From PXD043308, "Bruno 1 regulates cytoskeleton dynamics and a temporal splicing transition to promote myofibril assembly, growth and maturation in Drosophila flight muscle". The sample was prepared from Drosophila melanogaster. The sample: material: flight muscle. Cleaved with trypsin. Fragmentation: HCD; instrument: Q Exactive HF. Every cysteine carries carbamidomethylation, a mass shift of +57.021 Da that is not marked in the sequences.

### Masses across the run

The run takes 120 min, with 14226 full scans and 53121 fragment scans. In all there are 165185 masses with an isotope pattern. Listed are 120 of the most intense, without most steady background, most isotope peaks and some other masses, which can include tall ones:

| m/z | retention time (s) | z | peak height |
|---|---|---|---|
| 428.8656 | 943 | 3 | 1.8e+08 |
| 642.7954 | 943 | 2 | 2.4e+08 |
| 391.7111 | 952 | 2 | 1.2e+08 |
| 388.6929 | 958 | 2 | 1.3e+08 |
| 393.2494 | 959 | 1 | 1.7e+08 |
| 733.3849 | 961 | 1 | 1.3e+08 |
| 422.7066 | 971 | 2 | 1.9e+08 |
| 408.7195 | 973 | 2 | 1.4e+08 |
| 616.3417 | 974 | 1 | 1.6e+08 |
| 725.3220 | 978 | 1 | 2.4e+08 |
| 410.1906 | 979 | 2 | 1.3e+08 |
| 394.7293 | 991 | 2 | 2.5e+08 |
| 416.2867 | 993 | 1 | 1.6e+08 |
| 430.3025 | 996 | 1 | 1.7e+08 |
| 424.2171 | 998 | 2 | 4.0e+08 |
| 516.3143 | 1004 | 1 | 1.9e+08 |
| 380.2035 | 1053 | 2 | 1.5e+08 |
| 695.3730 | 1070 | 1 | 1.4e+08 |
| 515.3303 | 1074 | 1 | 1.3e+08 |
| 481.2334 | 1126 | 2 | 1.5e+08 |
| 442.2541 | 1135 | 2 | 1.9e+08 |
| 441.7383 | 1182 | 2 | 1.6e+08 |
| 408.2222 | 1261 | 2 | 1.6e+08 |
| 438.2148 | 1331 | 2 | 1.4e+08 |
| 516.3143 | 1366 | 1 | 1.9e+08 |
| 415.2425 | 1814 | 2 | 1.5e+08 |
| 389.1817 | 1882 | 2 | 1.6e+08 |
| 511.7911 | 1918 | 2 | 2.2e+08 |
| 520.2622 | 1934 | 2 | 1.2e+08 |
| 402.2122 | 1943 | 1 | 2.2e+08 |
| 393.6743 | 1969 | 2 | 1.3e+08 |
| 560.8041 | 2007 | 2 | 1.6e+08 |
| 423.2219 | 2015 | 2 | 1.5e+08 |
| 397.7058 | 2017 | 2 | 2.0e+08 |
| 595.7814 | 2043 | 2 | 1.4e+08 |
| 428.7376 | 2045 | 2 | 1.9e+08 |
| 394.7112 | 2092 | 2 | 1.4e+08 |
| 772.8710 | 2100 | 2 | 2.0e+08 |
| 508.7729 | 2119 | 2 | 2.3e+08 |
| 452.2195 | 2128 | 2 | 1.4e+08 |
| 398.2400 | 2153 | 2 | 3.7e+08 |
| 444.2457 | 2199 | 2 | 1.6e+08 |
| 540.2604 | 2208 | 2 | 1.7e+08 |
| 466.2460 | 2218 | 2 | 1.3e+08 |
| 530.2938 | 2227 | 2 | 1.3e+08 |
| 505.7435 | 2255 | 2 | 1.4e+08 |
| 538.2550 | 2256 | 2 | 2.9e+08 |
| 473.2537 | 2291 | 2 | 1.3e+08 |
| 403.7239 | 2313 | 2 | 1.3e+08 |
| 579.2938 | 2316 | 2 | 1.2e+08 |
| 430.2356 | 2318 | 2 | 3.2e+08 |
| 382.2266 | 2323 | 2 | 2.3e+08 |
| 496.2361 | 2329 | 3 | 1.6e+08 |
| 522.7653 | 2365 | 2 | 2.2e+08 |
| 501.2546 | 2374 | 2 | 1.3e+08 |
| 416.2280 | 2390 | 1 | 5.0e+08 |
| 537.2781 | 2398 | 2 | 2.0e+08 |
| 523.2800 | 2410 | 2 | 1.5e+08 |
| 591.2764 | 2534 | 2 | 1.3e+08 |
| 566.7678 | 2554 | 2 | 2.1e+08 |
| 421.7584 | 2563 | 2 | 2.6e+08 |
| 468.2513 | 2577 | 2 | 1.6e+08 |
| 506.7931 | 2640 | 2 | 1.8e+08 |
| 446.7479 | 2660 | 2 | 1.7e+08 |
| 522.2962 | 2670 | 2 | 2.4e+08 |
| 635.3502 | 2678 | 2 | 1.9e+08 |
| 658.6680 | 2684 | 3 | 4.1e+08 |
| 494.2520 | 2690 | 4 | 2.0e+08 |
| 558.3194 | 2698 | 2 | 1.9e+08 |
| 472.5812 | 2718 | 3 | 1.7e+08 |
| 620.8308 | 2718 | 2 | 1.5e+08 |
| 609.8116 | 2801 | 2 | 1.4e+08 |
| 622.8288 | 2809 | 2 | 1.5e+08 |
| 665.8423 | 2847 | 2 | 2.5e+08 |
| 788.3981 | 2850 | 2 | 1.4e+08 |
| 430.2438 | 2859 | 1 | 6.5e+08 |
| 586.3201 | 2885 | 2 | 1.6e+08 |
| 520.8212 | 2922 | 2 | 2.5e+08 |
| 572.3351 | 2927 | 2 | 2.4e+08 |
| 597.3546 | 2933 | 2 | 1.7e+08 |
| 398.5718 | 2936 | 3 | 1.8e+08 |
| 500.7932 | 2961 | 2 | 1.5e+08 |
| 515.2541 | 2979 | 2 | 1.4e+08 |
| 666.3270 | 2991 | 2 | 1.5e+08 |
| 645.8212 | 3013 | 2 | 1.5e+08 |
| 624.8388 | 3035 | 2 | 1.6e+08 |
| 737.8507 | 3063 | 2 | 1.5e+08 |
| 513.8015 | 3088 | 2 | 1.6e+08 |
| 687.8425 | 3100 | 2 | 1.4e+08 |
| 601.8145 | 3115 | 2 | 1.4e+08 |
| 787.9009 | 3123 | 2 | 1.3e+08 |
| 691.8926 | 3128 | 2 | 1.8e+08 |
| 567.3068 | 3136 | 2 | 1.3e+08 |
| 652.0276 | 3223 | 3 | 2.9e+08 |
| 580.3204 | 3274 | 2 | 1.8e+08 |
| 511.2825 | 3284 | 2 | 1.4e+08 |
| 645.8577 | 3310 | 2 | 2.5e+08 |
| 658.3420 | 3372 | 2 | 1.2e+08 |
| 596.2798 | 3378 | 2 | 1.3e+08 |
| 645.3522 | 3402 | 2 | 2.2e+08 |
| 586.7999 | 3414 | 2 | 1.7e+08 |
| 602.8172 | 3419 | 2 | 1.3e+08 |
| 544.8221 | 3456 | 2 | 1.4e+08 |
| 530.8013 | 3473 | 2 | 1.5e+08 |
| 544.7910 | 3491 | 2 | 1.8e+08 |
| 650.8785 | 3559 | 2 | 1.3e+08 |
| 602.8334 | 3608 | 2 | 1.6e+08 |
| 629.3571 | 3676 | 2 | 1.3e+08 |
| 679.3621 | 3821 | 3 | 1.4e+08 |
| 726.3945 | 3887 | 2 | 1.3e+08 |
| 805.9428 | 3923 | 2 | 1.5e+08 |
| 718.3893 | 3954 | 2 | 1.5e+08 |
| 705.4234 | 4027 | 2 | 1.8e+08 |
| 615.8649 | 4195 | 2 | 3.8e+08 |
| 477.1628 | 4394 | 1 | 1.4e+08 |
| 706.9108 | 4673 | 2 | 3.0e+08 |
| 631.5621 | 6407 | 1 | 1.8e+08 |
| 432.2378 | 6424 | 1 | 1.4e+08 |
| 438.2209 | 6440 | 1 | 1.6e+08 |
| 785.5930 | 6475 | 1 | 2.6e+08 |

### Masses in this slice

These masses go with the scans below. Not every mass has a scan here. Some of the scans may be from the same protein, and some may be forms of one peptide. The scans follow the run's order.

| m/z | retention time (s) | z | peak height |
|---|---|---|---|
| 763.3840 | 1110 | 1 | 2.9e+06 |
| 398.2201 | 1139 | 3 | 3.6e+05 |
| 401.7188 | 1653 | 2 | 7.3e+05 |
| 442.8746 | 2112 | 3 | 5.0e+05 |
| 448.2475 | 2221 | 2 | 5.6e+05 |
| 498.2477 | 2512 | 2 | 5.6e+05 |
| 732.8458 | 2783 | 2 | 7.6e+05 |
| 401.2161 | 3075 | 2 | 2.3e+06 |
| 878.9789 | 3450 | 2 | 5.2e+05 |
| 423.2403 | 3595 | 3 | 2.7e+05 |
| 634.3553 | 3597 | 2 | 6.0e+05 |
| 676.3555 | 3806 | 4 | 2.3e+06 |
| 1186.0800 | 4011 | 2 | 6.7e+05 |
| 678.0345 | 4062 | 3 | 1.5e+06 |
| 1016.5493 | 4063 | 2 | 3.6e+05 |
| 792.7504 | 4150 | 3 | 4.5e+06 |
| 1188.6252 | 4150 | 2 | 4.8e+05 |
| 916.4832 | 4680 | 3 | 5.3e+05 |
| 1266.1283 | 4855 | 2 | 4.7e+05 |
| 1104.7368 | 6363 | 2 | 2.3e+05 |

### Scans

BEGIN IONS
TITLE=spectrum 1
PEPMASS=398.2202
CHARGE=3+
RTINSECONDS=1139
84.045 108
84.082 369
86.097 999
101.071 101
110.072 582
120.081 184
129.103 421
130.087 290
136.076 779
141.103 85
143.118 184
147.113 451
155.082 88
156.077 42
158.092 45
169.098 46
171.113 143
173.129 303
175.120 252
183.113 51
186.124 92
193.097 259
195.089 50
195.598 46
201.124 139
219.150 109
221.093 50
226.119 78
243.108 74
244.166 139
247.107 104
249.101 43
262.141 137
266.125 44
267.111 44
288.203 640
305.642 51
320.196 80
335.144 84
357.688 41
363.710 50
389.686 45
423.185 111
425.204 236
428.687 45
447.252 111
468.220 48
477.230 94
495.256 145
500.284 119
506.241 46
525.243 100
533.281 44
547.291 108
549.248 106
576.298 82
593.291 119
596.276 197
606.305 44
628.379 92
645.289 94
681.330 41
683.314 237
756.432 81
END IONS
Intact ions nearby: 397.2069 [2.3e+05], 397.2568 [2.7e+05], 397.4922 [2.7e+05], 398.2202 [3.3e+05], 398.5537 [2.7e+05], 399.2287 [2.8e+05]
Call: VAEHQKPDIR, probability 0.99
From: Uncharacterized protein, isoform C (Dmel\CG9706, A0A4D6K3L8)
Ion assignments: 84.05 imm(E-H2O) | 84.08 imm(K-NH3) | 86.10 imm(L/I) | 101.07 imm(Q) | 110.07 imm(H) | 143.12 a2+ | 158.09 y1-NH3+ | 171.11 b2+ | 175.12 y1+ | 288.20 y2+ | 447.25 y7++ | 500.28 y4+ | 547.29 y9++ | 628.38 y5+ | 756.43 y6+

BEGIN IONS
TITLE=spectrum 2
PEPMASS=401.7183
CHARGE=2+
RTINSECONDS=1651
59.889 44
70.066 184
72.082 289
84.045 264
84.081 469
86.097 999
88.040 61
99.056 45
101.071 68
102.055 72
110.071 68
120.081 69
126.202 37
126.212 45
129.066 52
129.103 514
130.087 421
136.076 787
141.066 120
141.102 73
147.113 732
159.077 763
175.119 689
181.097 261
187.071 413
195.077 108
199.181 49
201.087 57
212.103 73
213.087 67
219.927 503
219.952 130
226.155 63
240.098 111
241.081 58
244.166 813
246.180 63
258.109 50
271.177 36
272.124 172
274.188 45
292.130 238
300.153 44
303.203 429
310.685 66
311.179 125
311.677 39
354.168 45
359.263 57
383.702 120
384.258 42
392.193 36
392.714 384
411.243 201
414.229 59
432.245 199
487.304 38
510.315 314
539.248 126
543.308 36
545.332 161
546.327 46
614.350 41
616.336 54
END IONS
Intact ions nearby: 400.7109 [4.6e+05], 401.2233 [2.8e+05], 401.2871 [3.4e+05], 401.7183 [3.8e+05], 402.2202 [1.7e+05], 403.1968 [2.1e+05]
Call: QELEGVK, probability 0.99
From: Uncharacterized protein, isoform A (CG5134, E1JGK8)
Ion assignments: 72.08 imm(V) | 84.05 imm(E-H2O) | 84.08 imm(K-NH3) | 86.10 imm(L/I) | 101.07 a1+ | 102.06 imm(E) | 129.10 y1-H2O+ | 130.09 y1-NH3+ | 147.11 y1+ | 240.10 b2-H2O+ | 241.08 b2-NH3+ | 246.18 y2+ | 258.11 b2+ | 300.15 internal-LEG | 303.20 y3+ | 354.17 b3-NH3+ | 392.71 parent-H2O++ | 432.25 y4+ | 539.25 b5-H2O+ | 545.33 y5+

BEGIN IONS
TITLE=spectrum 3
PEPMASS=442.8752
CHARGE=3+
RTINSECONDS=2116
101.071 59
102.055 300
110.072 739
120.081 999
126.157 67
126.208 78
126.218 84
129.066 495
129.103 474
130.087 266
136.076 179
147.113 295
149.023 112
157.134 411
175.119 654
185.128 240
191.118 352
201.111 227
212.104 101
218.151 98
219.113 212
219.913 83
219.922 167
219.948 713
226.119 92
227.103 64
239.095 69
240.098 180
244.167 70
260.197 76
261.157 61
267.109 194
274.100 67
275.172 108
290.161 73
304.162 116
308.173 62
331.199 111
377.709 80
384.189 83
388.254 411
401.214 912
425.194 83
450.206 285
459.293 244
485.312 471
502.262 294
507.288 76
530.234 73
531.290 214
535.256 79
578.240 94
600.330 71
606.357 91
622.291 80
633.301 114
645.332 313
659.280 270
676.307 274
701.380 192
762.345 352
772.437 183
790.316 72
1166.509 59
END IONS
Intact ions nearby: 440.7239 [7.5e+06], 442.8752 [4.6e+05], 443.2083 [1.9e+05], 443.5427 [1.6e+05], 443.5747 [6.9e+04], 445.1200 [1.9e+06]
Call: EQGLHEMTPER, probability 0.99
From: Uncharacterized protein, isoform A (CG5134, E1JGK8)
Ion assignments: 101.07 imm(Q) | 102.06 a1+ | 110.07 imm(H) | 175.12 y1+ | 201.11 y3++ | 240.10 b2-H2O+ | 304.16 y2+ | 308.17 internal-GLH | 384.19 y3-NH3+ | 401.21 y3+ | 450.21 y7++ | 502.26 y4+ | 535.26 y9++ | 633.30 y5+ | 676.31 b6-H2O+ | 762.35 y6+

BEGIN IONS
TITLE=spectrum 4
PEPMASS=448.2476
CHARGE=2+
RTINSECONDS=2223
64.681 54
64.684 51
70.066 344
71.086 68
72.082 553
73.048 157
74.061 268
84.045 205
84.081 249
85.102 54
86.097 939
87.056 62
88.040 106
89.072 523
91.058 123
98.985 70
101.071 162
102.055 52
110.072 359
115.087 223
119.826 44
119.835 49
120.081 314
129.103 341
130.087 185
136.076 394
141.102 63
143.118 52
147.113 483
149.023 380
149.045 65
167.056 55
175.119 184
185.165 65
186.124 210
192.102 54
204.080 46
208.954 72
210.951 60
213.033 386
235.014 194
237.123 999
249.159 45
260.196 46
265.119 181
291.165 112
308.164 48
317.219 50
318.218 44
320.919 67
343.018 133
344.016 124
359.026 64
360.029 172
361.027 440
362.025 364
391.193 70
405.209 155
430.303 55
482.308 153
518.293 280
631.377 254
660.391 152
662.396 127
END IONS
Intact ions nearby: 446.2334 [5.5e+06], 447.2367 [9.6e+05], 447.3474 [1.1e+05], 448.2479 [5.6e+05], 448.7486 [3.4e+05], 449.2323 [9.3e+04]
Call: TYILNGSK, probability 0.99
From: glutaryl-CoA dehydrogenase (ETF) (152078_at, Q9VMC6)
Ion assignments: 74.06 a1+ | 84.08 imm(K-NH3) | 86.10 imm(L/I) | 87.06 imm(N) | 129.10 y1-H2O+ | 130.09 y1-NH3+ | 136.08 imm(Y) | 147.11 y1+ | 237.12 a2+ | 265.12 b2+ | 291.17 y3+ | 405.21 y4+ | 518.29 y5+ | 631.38 y6+

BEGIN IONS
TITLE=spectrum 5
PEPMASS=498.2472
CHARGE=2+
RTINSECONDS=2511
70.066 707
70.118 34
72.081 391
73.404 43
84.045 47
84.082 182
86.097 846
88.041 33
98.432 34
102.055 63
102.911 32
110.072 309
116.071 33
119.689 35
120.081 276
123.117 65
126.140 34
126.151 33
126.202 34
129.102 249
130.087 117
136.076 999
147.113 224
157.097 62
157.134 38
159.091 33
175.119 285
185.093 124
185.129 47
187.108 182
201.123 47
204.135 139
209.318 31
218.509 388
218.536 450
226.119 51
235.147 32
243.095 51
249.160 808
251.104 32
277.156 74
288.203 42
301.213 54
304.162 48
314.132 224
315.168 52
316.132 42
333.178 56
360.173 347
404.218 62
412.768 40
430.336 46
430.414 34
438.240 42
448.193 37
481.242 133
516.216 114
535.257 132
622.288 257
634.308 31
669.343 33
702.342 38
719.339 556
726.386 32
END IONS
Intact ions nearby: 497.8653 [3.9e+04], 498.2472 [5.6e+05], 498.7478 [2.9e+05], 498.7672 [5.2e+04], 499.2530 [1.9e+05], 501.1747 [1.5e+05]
Call: YLPSMAEGK, probability 0.99
From: glutaryl-CoA dehydrogenase (ETF) (152078_at, Q9VMC6)
Ion assignments: 70.07 imm(P) | 84.05 imm(E-H2O) | 84.08 imm(K-NH3) | 86.10 imm(L/I) | 102.06 imm(E) | 129.10 y1-H2O+ | 130.09 y1-NH3+ | 136.08 imm(Y) | 147.11 y1+ | 157.10 internal-PS-CO | 185.09 internal-PS | 187.11 y2-NH3+ | 204.14 y2+ | 249.16 a2+ | 277.16 b2+ | 315.17 y3-H2O+ | 316.13 internal-PSM | 333.18 y3+ | 360.17 y7++ | 404.22 y4+ | 516.22 internal-PSMAE | 535.26 y5+ | 622.29 y6+ | 719.34 y7+

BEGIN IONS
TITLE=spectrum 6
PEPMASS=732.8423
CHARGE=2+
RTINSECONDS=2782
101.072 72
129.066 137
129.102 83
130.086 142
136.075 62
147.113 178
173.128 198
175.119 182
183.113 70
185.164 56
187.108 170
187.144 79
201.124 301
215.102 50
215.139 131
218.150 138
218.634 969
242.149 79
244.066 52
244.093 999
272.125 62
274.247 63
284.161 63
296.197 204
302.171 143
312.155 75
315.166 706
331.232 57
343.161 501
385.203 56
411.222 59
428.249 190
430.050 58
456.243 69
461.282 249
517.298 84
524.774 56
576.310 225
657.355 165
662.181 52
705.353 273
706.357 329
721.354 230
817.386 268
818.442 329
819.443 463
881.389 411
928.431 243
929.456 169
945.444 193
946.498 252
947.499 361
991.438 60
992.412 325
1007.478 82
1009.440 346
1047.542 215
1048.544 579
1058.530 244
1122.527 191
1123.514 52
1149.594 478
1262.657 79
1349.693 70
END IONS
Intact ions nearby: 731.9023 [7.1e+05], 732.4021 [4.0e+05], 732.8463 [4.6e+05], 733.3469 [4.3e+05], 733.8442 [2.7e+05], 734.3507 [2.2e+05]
Call: AGDVIQCGM[+15.9949]ADLAK, probability 0.99
From: oxaloacetate tautomerase (Q1EC44)
Ion assignments: 101.07 a2+ | 129.07 b2+ | 129.10 y1-H2O+ | 130.09 y1-NH3+ | 147.11 y1+ | 201.12 y2-NH3+ | 218.15 y2+ | 244.09 b3+ | 272.13 internal-GDV | 315.17 a4+ | 331.23 y3+ | 343.16 b4+ | 428.25 y4-H2O+ | 456.24 b5+ | 517.30 y5+ | 657.36 y7-CH4SO+ | 721.35 y7+ | 817.39 y8-CH4SO+ | 881.39 y8+ | 945.44 y9-CH4SO+ | 991.44 y9-H2O+ | 992.41 y9-NH3+ | 1009.44 y9+ | 1058.53 y10-CH4SO+ | 1122.53 y10+

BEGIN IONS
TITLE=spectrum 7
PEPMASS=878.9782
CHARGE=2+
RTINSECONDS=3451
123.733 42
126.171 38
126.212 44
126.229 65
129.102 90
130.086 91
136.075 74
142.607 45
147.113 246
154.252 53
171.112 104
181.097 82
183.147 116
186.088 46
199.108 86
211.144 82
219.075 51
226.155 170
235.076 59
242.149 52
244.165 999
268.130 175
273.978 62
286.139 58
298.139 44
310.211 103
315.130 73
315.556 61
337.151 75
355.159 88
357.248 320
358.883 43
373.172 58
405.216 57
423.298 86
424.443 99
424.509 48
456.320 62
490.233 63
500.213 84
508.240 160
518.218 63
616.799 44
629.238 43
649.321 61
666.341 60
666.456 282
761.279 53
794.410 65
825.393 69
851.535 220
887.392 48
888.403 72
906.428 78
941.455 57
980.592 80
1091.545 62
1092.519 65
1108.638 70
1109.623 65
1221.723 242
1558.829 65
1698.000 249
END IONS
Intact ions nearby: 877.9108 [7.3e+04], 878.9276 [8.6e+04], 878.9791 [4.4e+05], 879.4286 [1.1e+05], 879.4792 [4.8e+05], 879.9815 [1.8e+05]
Call: PTSSYLQEGQPIVLPK, probability 0.99
From: oxaloacetate tautomerase (Q1EC44)
Ion assignments: 129.10 y1-H2O+ | 130.09 y1-NH3+ | 136.08 imm(Y) | 147.11 y1+ | 171.11 a2+ | 181.10 b2-H2O+ | 183.15 internal-PI-CO | 186.09 internal-GQ | 199.11 b2+ | 211.14 internal-PI | 226.16 y2-H2O+ | 242.15 internal-LQ | 244.17 y2+ | 268.13 b3-H2O+ | 286.14 b3+ | 310.21 internal-PIV | 315.13 internal-QEG | 355.16 b4-H2O+ | 357.25 y3+ | 373.17 b4+ | 405.22 internal-YLQ | 423.30 internal-PIVL | 456.32 y4+ | 649.32 b6+ | 666.46 y6+ | 851.54 y8+ | 888.40 b8-H2O+ | 906.43 b8+ | 1108.64 y10+ | 1221.72 y11+

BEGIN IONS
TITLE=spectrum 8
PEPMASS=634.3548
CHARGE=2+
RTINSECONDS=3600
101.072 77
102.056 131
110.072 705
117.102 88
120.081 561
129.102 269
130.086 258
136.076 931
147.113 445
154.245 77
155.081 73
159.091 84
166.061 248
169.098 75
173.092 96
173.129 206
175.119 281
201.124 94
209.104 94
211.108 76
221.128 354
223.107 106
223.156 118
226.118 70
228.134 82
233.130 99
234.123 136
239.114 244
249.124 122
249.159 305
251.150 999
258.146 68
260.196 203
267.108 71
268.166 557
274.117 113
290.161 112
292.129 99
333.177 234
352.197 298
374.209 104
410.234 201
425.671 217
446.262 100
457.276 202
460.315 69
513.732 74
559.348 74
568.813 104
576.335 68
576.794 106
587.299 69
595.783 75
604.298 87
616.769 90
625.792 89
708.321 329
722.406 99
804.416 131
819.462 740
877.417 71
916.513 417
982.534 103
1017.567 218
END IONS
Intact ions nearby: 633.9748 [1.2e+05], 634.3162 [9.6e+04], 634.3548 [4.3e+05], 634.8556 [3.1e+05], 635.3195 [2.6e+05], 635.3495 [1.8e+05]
Call: LHTPDMISLLK, probability 0.90
From: glutaryl-CoA dehydrogenase (ETF) (152078_at, Q9VMC6)
Ion assignments: 110.07 imm(H) | 129.10 y1-H2O+ | 130.09 y1-NH3+ | 147.11 y1+ | 223.16 a2+ | 251.15 b2+ | 260.20 y2+ | 352.20 b3+ | 410.23 y7++ | 460.32 y4+ | 568.81 y10-H2O++ | 819.46 y7+ | 877.42 b8-H2O+ | 916.51 y8+ | 1017.57 y9+

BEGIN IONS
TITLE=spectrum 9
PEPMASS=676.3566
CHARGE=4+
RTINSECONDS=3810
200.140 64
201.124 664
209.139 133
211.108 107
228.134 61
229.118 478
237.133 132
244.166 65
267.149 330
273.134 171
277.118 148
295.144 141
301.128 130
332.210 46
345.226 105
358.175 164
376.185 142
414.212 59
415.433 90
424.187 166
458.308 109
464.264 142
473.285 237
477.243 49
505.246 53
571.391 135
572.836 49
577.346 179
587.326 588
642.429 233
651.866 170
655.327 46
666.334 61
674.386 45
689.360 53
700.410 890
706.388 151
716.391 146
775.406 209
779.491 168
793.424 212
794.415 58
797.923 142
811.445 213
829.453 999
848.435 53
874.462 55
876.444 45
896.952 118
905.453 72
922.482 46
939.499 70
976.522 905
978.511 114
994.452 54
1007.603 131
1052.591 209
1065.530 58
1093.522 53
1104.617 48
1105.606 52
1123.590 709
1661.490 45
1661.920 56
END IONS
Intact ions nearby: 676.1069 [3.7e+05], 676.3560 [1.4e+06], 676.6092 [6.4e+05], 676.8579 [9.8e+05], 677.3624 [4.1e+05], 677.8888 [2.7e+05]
Call: HVINLESVNTYEGTHDIHALILGR selected as M+1, probability 0.95
From: glutaryl-CoA dehydrogenase (ETF) (152078_at, Q9VMC6)
Ion assignments: 209.14 a2+ | 237.13 b2+ | 332.21 b3-H2O+ | 345.23 y3+ | 458.31 y4+ | 464.26 b4+ | 571.39 y5+ | 572.84 y10++ | 577.35 b5+ | 642.43 y6+ | 651.87 y12++ | 689.36 b6-NH3+ | 706.39 b6+ | 716.39 y13++ | 775.41 b7-H2O+ | 779.49 y7+ | 793.42 b7+ | 797.92 y14++ | 848.44 y15++ | 874.46 b8-H2O+ | 896.95 y16-NH3++ | 905.45 y16++ | 1007.60 y9+

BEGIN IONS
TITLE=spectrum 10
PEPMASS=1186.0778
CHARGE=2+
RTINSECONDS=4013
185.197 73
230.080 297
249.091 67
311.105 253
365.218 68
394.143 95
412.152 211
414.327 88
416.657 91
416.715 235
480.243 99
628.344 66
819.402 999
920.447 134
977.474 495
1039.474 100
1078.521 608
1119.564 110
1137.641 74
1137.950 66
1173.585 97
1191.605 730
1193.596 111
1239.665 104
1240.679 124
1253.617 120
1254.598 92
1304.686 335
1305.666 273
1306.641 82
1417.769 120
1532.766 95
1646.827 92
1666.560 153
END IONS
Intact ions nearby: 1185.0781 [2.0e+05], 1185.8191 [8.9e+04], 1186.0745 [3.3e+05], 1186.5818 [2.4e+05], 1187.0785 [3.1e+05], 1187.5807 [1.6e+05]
Call: YM[+15.9949]TLEANDLILTGTPNGADAFK, probability 0.99
From: oxaloacetate tautomerase (Q1EC44)
Ion assignments: 249.09 internal-M[+15.9949]T | 311.11 b2+ | 365.22 y3+ | 394.14 b3-H2O+ | 412.15 b3+ | 480.24 y4+ | 819.40 y8+ | 920.45 y9+ | 977.47 y10+ | 1078.52 y11+ | 1173.59 y12-H2O+ | 1191.61 y12+ | 1304.69 y13+ | 1417.77 y14+ | 1532.77 y15+ | 1646.83 y16+

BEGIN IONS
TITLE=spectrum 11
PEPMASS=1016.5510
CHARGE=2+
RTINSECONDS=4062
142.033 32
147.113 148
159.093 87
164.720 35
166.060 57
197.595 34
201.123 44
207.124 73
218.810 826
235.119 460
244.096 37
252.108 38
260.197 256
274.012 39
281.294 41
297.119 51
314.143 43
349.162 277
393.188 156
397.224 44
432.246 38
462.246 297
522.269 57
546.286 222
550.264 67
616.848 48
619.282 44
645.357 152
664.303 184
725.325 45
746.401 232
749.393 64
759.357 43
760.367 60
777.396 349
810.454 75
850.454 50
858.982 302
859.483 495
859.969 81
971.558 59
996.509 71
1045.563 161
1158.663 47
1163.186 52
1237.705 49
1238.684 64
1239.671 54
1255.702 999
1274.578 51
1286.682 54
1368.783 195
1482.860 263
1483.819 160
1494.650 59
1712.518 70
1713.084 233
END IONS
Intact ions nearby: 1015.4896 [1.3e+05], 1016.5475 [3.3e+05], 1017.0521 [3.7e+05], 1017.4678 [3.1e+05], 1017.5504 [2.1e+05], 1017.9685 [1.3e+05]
Call: VTDPHNLPLWLTVNGDLK, probability 0.99
From: oxaloacetate tautomerase (Q1EC44)
Ion assignments: 147.11 y1+ | 159.09 imm(W) | 201.12 b2+ | 207.12 internal-PH-CO | 235.12 internal-PH | 252.11 internal-HN | 260.20 y2+ | 349.16 internal-PHN | 397.22 internal-PLW | 432.25 y4+ | 462.25 internal-PHNL | 522.27 a5+ | 546.29 y5+ | 550.26 b5+ | 645.36 y6+ | 664.30 b6+ | 746.40 y7+ | 749.39 a7+ | 760.37 b7-NH3+ | 777.40 b7+ | 810.45 y14++ | 850.45 y15-NH3++ | 858.98 y15++ | 859.48 y8+ | 1045.56 y9+ | 1158.66 y10+ | 1237.71 y11-H2O+ | 1238.68 y11-NH3+ | 1255.70 y11+ | 1286.68 b11+ | 1368.78 y12+

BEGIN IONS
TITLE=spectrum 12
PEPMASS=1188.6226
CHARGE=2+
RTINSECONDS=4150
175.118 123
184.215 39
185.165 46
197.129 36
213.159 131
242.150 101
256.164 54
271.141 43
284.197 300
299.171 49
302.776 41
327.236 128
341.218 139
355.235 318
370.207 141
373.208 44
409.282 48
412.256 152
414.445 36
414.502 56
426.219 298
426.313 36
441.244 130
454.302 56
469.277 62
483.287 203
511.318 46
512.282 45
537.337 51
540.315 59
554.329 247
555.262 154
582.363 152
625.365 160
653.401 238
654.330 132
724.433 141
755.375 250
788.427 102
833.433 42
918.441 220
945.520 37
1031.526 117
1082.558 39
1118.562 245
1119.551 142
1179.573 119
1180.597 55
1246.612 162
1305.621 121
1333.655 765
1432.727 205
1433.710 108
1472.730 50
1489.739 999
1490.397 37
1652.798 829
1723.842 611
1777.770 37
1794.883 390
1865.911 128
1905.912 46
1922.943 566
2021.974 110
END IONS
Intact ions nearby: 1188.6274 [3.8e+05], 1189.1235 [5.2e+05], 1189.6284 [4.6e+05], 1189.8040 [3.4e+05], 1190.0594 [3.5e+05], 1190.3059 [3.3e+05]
Call: VLAAVGAAAYGVSQSLYTVEGGHR, probability 0.99
From: Prohibitin (Phb2, A8DYI6)
Ion assignments: 175.12 y1+ | 185.17 a2+ | 213.16 b2+ | 242.15 internal-AAV | 256.16 internal-LAA | 271.14 internal-GAAA | 284.20 b3+ | 299.17 internal-AAVG | 327.24 a4+ | 355.24 b4+ | 426.22 y4+ | 454.30 b5+ | 511.32 b6+ | 555.26 y5+ | 582.36 b7+ | 653.40 b8+ | 654.33 y6+ | 724.43 b9+ | 755.38 y7+ | 918.44 y8+ | 1031.53 y9+ | 1082.56 y22++ | 1118.56 y10+ | 1246.61 y11+ | 1333.66 y12+ | 1432.73 y13+ | 1472.73 y14-NH3+ | 1489.74 y14+ | 1652.80 y15+ | 1723.84 y16+ | 1794.88 y17+ | 1865.91 y18+ | 1905.91 y19-NH3+ | 1922.94 y19+ | 2021.97 y20+

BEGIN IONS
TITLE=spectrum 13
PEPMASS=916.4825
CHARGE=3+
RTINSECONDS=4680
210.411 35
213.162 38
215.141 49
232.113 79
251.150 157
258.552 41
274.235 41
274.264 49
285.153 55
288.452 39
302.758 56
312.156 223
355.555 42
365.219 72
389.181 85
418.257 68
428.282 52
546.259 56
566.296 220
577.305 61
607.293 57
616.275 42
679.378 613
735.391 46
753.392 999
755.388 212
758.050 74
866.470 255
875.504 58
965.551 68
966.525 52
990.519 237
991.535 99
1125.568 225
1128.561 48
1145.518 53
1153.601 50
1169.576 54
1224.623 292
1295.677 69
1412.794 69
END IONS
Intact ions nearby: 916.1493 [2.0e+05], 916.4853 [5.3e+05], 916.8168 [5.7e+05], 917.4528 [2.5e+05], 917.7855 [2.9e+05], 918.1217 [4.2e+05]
Call: unidentified

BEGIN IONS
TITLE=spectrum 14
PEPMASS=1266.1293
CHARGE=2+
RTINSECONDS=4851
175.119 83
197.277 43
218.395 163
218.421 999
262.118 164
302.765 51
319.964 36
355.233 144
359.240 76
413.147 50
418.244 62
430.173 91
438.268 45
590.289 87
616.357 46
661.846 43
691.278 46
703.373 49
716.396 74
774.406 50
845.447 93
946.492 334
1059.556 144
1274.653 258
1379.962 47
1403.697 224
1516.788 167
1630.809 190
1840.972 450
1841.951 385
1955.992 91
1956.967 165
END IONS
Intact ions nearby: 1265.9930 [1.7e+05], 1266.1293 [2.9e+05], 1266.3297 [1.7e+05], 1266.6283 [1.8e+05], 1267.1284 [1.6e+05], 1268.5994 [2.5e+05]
Call: FNWQDPLNLESQLTEEEVAIR, probability 0.99
From: glutaryl-CoA dehydrogenase (ETF) (152078_at, Q9VMC6)
Ion assignments: 175.12 y1+ | 262.12 b2+ | 359.24 y3+ | 430.17 internal-WQD | 438.27 internal-PLNL | 691.28 b5+ | 716.40 y6+ | 845.45 y7+ | 946.49 y8+ | 1059.56 y9+ | 1274.65 y11+ | 1403.70 y12+ | 1516.79 y13+ | 1630.81 y14+ | 1840.97 y16+ | 1955.99 y17+

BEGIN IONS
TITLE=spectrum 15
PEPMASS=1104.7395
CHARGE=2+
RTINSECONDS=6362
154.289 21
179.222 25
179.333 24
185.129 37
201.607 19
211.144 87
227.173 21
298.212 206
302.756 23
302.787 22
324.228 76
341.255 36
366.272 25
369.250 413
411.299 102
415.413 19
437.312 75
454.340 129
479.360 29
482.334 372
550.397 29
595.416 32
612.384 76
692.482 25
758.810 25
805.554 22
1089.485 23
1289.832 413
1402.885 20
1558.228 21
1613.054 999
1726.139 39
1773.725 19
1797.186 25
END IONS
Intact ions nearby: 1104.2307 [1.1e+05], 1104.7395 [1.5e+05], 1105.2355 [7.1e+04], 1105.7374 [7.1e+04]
Call: LALLAIPLIPLQLILPLAVGR selected as M+1, probability 0.90
From: Uncharacterized protein, isoform C (Dmel\CG9706, A0A4D6K3L8)
Ion assignments: 185.13 b2+ | 211.14 internal-IP | 298.21 b3+ | 324.23 internal-IPL | 369.25 internal-ALLA | 411.30 b4+ | 437.31 internal-IPLI | 454.34 a5+ | 482.33 b5+ | 595.42 b6+ | 612.38 y6+ | 805.55 b8+ | 1289.83 y12+ | 1613.05 y15+ | 1726.14 y16+ | 1797.19 y17+

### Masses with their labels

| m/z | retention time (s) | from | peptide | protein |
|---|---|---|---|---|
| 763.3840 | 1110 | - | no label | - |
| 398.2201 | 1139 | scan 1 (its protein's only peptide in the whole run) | VAEHQKPDIR | Uncharacterized protein, isoform C (A0A4D6K3L8) (rests on one peptide) |
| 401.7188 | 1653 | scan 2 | QELEGVK | Uncharacterized protein, isoform A (E1JGK8) |
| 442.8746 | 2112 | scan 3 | EQGLHEMTPER | Uncharacterized protein, isoform A (E1JGK8) |
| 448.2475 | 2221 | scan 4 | TYILNGSK | glutaryl-CoA dehydrogenase (ETF) (Q9VMC6) |
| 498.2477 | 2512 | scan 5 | YLPSMAEGK | glutaryl-CoA dehydrogenase (ETF) (Q9VMC6) |
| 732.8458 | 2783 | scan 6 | AGDVIQCGM[+15.9949]ADLAK | oxaloacetate tautomerase (Q1EC44) |
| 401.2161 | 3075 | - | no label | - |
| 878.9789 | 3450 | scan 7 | PTSSYLQEGQPIVLPK | oxaloacetate tautomerase (Q1EC44) |
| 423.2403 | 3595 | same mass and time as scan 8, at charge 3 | LHTPDMISLLK | glutaryl-CoA dehydrogenase (ETF) (Q9VMC6) |
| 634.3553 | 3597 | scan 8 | LHTPDMISLLK | glutaryl-CoA dehydrogenase (ETF) (Q9VMC6) |
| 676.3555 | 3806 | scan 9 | HVINLESVNTYEGTHDIHALILGR selected as M+1 | glutaryl-CoA dehydrogenase (ETF) (Q9VMC6) |
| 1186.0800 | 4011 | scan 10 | YM[+15.9949]TLEANDLILTGTPNGADAFK | oxaloacetate tautomerase (Q1EC44) |
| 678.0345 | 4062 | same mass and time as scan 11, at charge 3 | VTDPHNLPLWLTVNGDLK | oxaloacetate tautomerase (Q1EC44) |
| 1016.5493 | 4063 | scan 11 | VTDPHNLPLWLTVNGDLK | oxaloacetate tautomerase (Q1EC44) |
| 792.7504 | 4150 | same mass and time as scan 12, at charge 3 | VLAAVGAAAYGVSQSLYTVEGGHR | Phb2 |
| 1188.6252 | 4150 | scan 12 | VLAAVGAAAYGVSQSLYTVEGGHR | Phb2 |
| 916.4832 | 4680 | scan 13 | no label | - |
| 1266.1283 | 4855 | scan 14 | FNWQDPLNLESQLTEEEVAIR | glutaryl-CoA dehydrogenase (ETF) (Q9VMC6) |
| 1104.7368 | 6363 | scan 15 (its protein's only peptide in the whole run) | LALLAIPLIPLQLILPLAVGR selected as M+1 | Uncharacterized protein, isoform C (A0A4D6K3L8) (rests on one peptide) |

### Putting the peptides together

- Scans 1 and 15: 2 peptides of Uncharacterized protein, isoform C (Dmel\CG9706, A0A4D6K3L8). These scans cover residues 28-37 and 319-339 of its 530 residues.
- Scans 2 and 3: 2 peptides of Uncharacterized protein, isoform A (CG5134, E1JGK8). These scans cover residues 46-56 and 70-76 of its 85 residues.
- Scans 4, 5, 8, 9 and 14: 5 peptides of glutaryl-CoA dehydrogenase (ETF) (152078_at, Q9VMC6). These scans cover residues 29-49, 145-153, 184-191, 344-354 and 386-409 of its 419 residues.
- Scans 6, 7, 10 and 11: 4 peptides of oxaloacetate tautomerase (Q1EC44). These scans cover residues 62-77, 154-171 and 193-228 of its 236 residues.